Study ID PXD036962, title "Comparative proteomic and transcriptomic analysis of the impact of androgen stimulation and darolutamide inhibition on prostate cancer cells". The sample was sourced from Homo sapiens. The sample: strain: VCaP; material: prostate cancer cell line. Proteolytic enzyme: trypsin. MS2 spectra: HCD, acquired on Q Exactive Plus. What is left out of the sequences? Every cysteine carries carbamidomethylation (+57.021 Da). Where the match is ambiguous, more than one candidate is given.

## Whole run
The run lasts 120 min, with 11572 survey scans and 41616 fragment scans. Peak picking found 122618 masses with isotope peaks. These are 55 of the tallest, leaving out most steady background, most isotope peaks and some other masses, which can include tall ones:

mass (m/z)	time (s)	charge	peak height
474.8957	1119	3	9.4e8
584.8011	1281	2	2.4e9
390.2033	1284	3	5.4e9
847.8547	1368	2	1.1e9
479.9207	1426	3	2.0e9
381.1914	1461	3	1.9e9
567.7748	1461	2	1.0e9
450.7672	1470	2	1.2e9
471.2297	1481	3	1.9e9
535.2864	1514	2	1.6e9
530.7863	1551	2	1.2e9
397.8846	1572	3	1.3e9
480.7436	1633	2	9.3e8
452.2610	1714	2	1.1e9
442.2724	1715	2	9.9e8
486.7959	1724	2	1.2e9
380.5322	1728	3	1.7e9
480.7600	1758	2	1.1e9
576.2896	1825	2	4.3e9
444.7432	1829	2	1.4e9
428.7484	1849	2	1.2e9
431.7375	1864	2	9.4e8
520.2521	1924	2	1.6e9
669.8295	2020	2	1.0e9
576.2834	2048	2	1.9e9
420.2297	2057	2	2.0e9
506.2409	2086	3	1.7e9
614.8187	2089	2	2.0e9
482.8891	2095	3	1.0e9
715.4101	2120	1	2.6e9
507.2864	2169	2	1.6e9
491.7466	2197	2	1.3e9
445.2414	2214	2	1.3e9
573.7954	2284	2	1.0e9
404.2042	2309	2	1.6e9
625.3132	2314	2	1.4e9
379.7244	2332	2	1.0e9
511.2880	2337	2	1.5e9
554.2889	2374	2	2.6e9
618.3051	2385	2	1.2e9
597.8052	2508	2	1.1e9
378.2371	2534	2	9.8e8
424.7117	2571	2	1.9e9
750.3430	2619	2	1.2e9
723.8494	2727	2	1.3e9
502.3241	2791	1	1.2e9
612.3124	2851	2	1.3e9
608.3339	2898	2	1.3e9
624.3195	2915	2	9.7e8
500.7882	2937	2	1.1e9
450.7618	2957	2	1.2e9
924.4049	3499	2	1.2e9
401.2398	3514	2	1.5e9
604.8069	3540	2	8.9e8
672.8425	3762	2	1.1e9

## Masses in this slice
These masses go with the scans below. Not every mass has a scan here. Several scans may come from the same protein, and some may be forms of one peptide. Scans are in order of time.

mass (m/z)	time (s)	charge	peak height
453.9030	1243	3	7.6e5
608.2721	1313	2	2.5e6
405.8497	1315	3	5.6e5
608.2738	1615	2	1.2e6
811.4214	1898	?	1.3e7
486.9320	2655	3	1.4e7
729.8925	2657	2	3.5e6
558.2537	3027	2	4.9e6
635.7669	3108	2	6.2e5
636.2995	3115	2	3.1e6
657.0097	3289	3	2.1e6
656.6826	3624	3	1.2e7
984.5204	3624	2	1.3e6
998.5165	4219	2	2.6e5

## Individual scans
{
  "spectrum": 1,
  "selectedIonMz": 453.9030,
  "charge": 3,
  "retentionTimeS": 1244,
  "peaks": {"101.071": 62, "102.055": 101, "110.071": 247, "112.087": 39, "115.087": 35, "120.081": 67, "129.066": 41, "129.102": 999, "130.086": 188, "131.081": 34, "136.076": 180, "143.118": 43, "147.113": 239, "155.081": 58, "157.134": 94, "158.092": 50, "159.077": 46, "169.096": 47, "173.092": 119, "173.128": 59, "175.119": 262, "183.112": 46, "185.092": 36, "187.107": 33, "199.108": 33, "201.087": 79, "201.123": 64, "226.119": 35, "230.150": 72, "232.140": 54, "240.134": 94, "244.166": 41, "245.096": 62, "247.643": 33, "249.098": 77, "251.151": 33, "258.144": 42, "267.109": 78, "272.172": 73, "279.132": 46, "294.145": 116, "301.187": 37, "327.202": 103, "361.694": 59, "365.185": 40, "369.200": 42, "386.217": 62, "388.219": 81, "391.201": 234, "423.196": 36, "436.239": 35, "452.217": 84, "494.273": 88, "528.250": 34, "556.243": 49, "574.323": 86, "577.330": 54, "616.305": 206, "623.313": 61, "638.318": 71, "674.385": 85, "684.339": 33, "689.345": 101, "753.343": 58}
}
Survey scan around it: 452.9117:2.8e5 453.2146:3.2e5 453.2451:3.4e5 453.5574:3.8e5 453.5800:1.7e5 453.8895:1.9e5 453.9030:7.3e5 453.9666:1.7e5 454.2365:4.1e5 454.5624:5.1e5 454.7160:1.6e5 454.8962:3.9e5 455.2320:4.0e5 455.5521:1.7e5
Candidate: VKEHIN[+0.9840]SVSAM[+15.9949]K (confident)
Fragment assignments: 102.06 imm E | 110.07 imm H | 129.10 y1-H2O | 130.09 y1-NH3 | 147.11 y1 | 230.15 y2-CH4SO | 240.13 internal VSA-H2O | 258.14 internal VSA | 294.15 y2 | 301.19 y3-CH4SO | 361.69 b6++ | 365.19 y3 | 388.22 y4-CH4SO | 452.22 y4 | 494.27 b4 | 574.32 y6-CH4SO | 638.32 y6 | 689.35 y7-CH4SO | 753.34 y7

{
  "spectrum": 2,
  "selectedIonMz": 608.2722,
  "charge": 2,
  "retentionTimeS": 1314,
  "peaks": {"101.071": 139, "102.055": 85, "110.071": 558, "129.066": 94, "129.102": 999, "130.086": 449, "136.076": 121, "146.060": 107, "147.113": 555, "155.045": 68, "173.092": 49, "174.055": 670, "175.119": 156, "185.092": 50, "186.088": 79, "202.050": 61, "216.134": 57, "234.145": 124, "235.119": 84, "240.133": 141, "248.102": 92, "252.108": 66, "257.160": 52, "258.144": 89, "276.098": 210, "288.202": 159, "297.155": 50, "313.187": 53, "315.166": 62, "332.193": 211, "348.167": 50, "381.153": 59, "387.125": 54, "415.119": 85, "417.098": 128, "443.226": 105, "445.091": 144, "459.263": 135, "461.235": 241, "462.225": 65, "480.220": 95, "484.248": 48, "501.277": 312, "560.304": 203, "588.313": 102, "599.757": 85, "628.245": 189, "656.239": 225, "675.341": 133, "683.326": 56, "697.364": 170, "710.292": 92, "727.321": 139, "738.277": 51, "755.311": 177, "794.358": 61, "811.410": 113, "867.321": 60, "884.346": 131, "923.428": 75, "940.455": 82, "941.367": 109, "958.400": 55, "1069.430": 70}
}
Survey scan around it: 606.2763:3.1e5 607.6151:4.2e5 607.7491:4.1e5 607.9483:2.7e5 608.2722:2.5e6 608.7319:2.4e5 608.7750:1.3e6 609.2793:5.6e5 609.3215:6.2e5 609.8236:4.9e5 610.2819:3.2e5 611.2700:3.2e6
Candidate: GW[+31.9898]ENHVEGQK (fairly confident)
Fragment assignments: 101.07 imm Q | 102.06 imm E | 110.07 imm H | 129.10 y1-H2O | 130.09 y1-NH3 | 147.11 y1 | 186.09 internal GQ | 248.10 a2 | 252.11 internal NH | 257.16 y2-H2O | 258.14 y2-NH3 | 276.10 b2 | 315.17 y3-NH3 | 332.19 y3 | 381.15 internal ENH | 387.13 b3-H2O | 443.23 y4-H2O | 461.24 y4 | 480.22 internal ENHV | 560.30 y5 | 599.76 precursor-NH3++ | 628.25 a5 | 656.24 b5 | 697.36 y6 | 738.28 b6-NH3 | 755.31 b6 | 811.41 y7 | 867.32 b7-NH3 | 884.35 b7 | 923.43 y8-NH3 | 940.46 y8 | 941.37 b8 | 1069.43 b9

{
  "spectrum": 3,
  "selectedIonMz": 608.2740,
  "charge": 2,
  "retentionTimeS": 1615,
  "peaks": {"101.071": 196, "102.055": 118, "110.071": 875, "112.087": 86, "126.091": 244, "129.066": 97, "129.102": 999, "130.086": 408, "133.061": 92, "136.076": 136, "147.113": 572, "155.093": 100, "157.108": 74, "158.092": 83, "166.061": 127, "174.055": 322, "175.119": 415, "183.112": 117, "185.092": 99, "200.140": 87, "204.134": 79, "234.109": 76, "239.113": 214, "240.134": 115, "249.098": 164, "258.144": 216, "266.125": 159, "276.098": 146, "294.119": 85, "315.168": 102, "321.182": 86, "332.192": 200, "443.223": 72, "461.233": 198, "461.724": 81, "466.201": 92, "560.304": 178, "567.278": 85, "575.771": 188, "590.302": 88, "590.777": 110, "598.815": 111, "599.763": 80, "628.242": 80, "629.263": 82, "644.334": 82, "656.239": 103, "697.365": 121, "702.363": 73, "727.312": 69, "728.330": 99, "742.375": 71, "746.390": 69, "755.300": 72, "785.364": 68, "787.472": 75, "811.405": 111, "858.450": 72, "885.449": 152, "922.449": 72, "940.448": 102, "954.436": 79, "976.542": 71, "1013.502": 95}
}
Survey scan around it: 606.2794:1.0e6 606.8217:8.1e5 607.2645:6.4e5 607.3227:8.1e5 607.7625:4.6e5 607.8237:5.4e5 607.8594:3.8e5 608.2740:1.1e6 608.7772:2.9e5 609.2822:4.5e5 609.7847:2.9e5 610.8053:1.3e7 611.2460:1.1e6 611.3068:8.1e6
Same precursor as scan 2, but 5 min later. Recurring here: that scan's b5, y1, y3, y4, y5, y6, y7 and y8.
Candidate: GW[+31.9898]ENHVEGQK (fairly confident)
Fragment assignments: 101.07 imm Q | 102.06 imm E | 110.07 imm H | 129.10 y1-H2O | 130.09 y1-NH3 | 147.11 y1 | 258.14 y2-NH3 | 276.10 b2 | 315.17 y3-NH3 | 332.19 y3 | 443.22 y4-H2O | 461.23 y4 | 461.72 y8-H2O++ | 560.30 y5 | 599.76 precursor-NH3++ | 628.24 a5 | 656.24 b5 | 697.37 y6 | 811.41 y7 | 940.45 y8

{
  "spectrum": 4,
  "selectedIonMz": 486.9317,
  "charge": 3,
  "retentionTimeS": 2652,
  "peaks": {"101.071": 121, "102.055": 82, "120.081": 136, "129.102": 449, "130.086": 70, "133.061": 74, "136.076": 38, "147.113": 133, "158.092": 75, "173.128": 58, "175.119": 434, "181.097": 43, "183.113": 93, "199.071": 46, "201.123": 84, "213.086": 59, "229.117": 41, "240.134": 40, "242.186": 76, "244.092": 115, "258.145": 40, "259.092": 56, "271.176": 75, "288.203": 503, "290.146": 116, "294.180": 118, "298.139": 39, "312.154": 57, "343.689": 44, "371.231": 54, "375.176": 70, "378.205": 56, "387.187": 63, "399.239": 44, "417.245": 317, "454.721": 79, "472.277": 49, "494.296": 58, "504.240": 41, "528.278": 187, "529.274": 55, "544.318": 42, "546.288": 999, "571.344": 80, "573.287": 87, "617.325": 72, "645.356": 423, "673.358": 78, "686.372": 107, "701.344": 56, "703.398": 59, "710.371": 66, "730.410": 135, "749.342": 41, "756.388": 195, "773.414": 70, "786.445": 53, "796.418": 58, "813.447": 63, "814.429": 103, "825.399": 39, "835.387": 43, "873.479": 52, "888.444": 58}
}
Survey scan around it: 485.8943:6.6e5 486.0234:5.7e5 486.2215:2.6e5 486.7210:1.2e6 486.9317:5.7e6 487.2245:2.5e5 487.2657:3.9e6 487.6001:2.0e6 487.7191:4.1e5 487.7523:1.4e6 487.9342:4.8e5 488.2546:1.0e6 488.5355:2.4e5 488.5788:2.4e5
Candidate: IKETVDQVEELR (confident)
Fragment assignments: 101.07 imm Q | 102.06 imm E | 158.09 y1-NH3 | 173.13 internal TV-CO | 175.12 y1 | 183.11 internal TV-H2O | 201.12 internal TV | 229.12 internal VE | 240.13 internal KE-H2O | 242.19 b2 | 244.09 internal DQ | 258.15 internal KE | 259.09 internal EE | 271.18 y2-NH3 | 288.20 y2 | 343.69 b6++ | 371.23 b3 | 378.21 y6-H2O++ | 399.24 y3-H2O | 417.25 y3 | 472.28 b4 | 528.28 y4-H2O | 546.29 y4 | 571.34 b5 | 645.36 y5 | 686.37 b6 | 756.39 y6-NH3 | 773.41 y6 | 796.42 b7-H2O | 814.43 b7 | 888.44 y7

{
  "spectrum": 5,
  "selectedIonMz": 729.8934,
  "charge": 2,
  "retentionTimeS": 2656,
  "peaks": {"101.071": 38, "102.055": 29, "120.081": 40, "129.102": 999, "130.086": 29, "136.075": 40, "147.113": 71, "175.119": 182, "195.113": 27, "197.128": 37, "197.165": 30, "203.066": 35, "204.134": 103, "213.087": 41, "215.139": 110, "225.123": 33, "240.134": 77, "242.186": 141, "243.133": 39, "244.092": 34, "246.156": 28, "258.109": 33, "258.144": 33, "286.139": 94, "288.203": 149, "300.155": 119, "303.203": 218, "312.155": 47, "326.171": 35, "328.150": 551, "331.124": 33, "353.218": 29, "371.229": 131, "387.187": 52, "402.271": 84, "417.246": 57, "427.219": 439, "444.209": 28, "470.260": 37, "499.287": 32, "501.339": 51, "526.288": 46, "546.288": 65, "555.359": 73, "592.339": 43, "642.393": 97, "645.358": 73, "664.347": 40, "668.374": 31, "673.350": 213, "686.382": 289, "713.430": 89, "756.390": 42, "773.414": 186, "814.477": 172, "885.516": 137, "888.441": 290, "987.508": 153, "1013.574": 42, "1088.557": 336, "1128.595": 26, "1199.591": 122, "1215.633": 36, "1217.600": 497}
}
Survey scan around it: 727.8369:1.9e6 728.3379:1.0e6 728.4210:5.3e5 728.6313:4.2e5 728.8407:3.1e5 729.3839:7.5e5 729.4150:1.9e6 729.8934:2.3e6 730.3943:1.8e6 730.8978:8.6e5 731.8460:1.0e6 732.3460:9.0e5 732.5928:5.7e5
The same neutral mass as scan 4, at another charge and at about the same time. Shared peaks include that scan's b3, y1, y2, y3, y4, y5, y6 and y7.
Candidate: IKETVDQVEELR (confident)
Fragment assignments: 101.07 imm Q | 102.06 imm E | 175.12 y1 | 215.14 internal EL-CO | 225.12 internal EL-H2O | 240.13 internal KE-H2O | 242.19 b2 | 243.13 internal EL | 244.09 internal DQ | 258.14 internal KE | 288.20 y2 | 353.22 b3-H2O | 371.23 b3 | 417.25 y3 | 444.21 internal TVDQ | 546.29 y4 | 645.36 y5 | 664.35 y11-H2O++ | 673.35 y11++ | 756.39 y6-NH3 | 773.41 y6 | 888.44 y7 | 987.51 y8 | 1088.56 y9 | 1199.59 y10-H2O | 1217.60 y10

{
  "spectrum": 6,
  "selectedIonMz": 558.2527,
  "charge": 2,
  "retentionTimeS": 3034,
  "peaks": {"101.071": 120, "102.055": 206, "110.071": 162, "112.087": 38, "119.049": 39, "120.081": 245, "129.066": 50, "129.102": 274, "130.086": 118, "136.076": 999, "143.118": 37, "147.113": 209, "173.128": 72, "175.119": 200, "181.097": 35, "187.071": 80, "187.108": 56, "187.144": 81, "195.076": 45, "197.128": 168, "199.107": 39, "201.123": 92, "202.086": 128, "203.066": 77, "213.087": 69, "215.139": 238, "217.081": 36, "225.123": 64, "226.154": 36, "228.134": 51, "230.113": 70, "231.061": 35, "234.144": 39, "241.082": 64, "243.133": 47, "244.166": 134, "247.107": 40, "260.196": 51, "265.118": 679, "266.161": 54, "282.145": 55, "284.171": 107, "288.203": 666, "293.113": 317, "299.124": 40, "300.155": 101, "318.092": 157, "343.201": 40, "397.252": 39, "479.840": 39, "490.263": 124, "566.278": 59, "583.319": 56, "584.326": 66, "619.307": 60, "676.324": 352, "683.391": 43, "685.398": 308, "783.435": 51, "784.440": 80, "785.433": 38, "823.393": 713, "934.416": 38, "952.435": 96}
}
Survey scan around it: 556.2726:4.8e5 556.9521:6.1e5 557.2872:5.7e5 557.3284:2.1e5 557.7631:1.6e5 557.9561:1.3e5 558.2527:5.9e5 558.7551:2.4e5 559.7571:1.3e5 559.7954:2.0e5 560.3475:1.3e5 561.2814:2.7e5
Candidate: YEFGESDLR (confident)
Fragment assignments: 102.06 imm E | 112.09 imm R-NH3 | 120.08 imm F | 136.08 imm Y | 175.12 y1 | 187.07 internal GE | 203.07 internal SD | 217.08 internal ES | 265.12 a2 | 288.20 y2 | 293.11 b2 | 490.26 y4 | 619.31 y5 | 676.32 y6 | 823.39 y7 | 934.42 y8-H2O | 952.44 y8

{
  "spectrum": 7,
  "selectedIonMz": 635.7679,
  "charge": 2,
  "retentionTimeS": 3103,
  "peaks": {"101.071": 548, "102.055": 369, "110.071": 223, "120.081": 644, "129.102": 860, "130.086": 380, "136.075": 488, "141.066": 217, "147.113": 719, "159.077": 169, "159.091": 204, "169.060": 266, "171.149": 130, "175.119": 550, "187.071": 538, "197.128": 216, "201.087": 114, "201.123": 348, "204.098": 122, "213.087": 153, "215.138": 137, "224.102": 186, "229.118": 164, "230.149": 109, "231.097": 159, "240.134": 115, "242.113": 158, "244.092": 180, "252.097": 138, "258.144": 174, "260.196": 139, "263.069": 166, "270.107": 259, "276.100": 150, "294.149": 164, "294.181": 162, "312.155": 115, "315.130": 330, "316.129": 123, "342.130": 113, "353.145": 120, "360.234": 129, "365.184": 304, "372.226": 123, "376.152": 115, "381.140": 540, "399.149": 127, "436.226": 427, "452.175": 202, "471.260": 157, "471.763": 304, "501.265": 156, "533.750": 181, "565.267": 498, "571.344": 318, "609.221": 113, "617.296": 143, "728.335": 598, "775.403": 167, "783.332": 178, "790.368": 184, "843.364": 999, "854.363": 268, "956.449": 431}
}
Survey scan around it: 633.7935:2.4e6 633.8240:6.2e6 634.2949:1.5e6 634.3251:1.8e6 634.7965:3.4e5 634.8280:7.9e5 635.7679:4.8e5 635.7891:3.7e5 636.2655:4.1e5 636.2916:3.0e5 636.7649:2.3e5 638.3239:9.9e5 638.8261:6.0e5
Candidate: EGTEAW[+31.9898]EAAM[+15.9949]K (fairly confident)
Fragment assignments: 102.06 a1 | 129.10 y1-H2O | 130.09 y1-NH3 | 147.11 y1 | 159.08 a2 | 159.09 imm W | 169.06 b2-H2O | 187.07 b2 | 230.15 y2-CH4SO | 270.11 b3-H2O | 294.15 y2 | 365.18 y3 | 372.23 y4-CH4SO | 399.15 b4-H2O | 436.23 y4 | 501.27 y5-CH4SO | 565.27 y5 | 783.33 y6 | 790.37 y7-CH4SO | 854.36 y7

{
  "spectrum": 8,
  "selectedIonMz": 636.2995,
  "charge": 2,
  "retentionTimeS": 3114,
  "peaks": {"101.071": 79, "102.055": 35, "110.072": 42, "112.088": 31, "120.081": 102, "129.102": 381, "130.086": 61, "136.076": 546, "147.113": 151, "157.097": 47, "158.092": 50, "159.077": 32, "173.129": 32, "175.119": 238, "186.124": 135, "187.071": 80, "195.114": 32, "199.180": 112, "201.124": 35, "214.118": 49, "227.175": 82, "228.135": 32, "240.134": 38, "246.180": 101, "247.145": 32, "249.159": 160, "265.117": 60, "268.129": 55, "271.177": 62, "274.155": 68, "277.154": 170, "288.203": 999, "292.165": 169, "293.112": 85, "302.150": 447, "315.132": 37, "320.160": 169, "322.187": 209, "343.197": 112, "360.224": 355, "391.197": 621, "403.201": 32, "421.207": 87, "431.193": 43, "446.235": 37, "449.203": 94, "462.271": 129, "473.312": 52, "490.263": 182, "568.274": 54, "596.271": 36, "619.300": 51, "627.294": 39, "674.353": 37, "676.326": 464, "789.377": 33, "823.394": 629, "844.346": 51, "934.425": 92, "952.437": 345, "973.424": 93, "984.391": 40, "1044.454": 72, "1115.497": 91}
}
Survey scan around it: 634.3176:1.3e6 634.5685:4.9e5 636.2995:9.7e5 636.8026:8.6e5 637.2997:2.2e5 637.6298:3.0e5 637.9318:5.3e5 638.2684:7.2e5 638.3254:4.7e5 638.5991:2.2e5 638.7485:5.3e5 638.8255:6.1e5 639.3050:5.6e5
Relative to scan 6, the neutral mass is about 156.09 Da heavier. Recurring here: that scan's y1, y2, y4, y5, y6, y7 and y8. Moved by the same mass: that scan's b2 to 449.20 (b3 here).
Candidate: [+27.9949]-KYEFGESDLR (leaning); K[+27.9949]YEFGESDLR (doubtful)
Too few site-determining ions to place the modification firmly.
Fragment assignments, assuming the first: 102.06 imm E | 112.09 imm R-NH3 | 120.08 imm F | 129.10 a1 | 136.08 imm Y | 157.10 b1 | 158.09 y1-NH3 | 159.08 internal GE-CO | 175.12 y1 | 187.07 internal GE | 265.12 internal YE-CO | 271.18 y2-NH3 | 288.20 y2 | 292.17 a2 | 293.11 internal YE | 302.15 b2-H2O | 320.16 b2 | 421.21 a3 | 431.19 b3-H2O | 449.20 b3 | 490.26 y4 | 568.27 a4 | 596.27 b4 | 619.30 y5 | 627.29 precursor-H2O++ | 676.33 y6 | 823.39 y7 | 934.43 y8-H2O | 952.44 y8 | 984.39 b8 | 1115.50 y9

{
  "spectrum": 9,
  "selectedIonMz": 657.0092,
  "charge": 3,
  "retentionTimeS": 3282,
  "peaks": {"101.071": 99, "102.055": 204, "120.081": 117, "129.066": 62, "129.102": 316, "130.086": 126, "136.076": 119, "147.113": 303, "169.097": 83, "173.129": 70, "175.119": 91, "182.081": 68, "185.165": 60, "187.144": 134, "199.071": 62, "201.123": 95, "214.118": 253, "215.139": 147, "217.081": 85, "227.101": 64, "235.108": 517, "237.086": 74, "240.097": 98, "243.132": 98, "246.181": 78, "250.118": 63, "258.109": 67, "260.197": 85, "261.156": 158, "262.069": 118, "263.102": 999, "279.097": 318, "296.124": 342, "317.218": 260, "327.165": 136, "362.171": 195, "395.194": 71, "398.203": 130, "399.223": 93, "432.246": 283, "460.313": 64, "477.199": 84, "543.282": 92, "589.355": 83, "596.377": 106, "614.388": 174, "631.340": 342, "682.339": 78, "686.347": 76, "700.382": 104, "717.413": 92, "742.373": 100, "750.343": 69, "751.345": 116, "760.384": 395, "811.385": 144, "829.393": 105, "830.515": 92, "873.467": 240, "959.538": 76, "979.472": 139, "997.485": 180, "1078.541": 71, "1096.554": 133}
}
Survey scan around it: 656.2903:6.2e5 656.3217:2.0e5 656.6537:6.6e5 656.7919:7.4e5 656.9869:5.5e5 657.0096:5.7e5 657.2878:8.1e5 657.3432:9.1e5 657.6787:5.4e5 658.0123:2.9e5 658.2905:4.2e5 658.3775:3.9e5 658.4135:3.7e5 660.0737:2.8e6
Candidate: EDLDKVEPAVIEAQN[+0.9840]AVK (confident)
Fragment assignments: 101.07 imm Q | 102.06 a1 | 129.10 y1-H2O | 130.09 y1-NH3 | 147.11 y1 | 217.08 a2 | 246.18 y2 | 317.22 y3 | 432.25 y4 | 543.28 y5-NH3 | 631.34 y6 | 682.34 b6-H2O | 742.37 y7-H2O | 760.38 y7 | 811.39 b7-H2O | 829.39 b7 | 873.47 y8 | 979.47 b9-H2O | 997.49 b9 | 1078.54 b10-H2O | 1096.55 b10

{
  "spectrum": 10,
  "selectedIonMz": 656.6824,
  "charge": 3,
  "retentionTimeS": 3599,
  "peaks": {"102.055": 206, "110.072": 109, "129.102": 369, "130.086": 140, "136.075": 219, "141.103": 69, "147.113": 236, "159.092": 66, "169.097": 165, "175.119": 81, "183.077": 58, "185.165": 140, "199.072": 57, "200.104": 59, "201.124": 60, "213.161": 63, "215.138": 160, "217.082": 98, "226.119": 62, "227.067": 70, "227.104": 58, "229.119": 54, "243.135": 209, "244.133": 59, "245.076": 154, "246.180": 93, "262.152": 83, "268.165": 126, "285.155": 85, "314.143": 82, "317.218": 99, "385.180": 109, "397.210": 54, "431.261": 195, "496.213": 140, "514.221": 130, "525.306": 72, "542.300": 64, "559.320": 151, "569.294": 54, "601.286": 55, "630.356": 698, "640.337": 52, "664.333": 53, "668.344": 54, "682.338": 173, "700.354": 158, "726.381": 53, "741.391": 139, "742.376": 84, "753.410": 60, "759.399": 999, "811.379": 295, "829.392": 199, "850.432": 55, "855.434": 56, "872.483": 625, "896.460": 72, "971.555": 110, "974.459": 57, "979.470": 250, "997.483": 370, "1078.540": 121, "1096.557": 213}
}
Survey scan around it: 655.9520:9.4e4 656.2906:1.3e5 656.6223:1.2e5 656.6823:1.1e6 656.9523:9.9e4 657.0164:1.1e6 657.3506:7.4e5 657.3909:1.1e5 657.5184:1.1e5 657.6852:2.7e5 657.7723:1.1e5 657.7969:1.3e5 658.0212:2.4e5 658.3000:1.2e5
Against scan 9, this peptide measures about 0.98 Da lighter. Shared peaks include that scan's b7, b9, b10, y1, y2 and y3. Shifted by that mass: that scan's y4 to 431.26, y6 to 630.36, y7 to 759.40, y8 to 872.48.
Candidate: EDLDKVEPAVIEAQNAVK (confident)
Fragment assignments: 102.06 a1 | 129.10 y1-H2O | 130.09 y1-NH3 | 141.10 internal PA-CO | 147.11 y1 | 169.10 internal PA | 185.17 internal VI-CO | 200.10 internal AQ | 201.12 internal DL-CO | 213.16 internal VI | 215.14 internal IE-CO | 217.08 a2 | 227.07 b2-H2O | 227.10 internal EP | 229.12 internal DL | 243.14 internal IE | 245.08 b2 | 246.18 y2 | 268.17 internal PAV | 285.16 internal NAV | 314.14 internal AQN | 317.22 y3 | 385.18 internal AQNA | 397.21 internal VEPA | 431.26 y4 | 559.32 y5 | 601.29 b5 | 630.36 y6 | 682.34 b6-H2O | 700.35 b6 | 741.39 y7-H2O | 742.38 y7-NH3 | 759.40 y7 | 811.38 b7-H2O | 829.39 b7 | 872.48 y8 | 971.56 y9 | 979.47 b9-H2O | 997.48 b9 | 1078.54 b10-H2O | 1096.56 b10

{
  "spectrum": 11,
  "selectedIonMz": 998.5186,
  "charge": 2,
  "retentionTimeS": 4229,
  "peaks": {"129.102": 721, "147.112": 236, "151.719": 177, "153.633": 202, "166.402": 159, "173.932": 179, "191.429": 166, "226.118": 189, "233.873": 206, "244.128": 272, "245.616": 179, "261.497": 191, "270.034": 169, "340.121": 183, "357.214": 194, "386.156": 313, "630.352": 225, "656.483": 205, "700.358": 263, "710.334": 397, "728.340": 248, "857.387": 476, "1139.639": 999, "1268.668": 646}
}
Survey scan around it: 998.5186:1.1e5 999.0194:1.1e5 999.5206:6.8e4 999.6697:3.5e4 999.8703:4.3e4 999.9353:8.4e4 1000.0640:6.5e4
Candidate: [+27.9949]-EDLDKVEPAVIEAQNAVK (tentative)
Fragment assignments: 129.10 y1-H2O | 147.11 y1 | 244.13 internal DK | 357.21 internal LDK | 386.16 b3 | 630.35 y6 | 710.33 b6-H2O | 728.34 b6 | 857.39 b7 | 1139.64 y11 | 1268.67 y12

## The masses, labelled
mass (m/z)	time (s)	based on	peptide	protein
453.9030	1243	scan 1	VKEHIN[+0.9840]SVSAM[+15.9949]K	DYNC1H1
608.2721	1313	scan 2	GW[+31.9898]ENHVEGQK	DYNC1H1
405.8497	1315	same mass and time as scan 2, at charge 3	GW[+31.9898]ENHVEGQK	DYNC1H1
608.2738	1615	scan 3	GW[+31.9898]ENHVEGQK	DYNC1H1
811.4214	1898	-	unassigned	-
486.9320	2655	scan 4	IKETVDQVEELR	DYNC1H1
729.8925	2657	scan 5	IKETVDQVEELR	DYNC1H1
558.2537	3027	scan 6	YEFGESDLR	DYNC1H1
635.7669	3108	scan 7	EGTEAW[+31.9898]EAAM[+15.9949]K	DYNC1H1
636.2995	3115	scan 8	[+27.9949]-KYEFGESDLR (site uncertain)	DYNC1H1
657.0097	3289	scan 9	EDLDKVEPAVIEAQN[+0.9840]AVK	DYNC1H1
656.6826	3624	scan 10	EDLDKVEPAVIEAQNAVK	DYNC1H1
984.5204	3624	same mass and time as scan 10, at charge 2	EDLDKVEPAVIEAQNAVK	DYNC1H1
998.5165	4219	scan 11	[+27.9949]-EDLDKVEPAVIEAQNAVK (only a guess)	DYNC1H1, if the peptide is right

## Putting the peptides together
- Scans 1, 2, 3, 4, 5, 6, 7, 8, 9 and 10: 7 peptides of Cytoplasmic dynein 1 heavy chain 1 (DYNC1H1, Q14204). These scans cover residues 541-551, 672-681, 1497-1508, 3208-3219, 3280-3297 and 4204-4213 of its 4646 residues. Scan 11 may belong here too.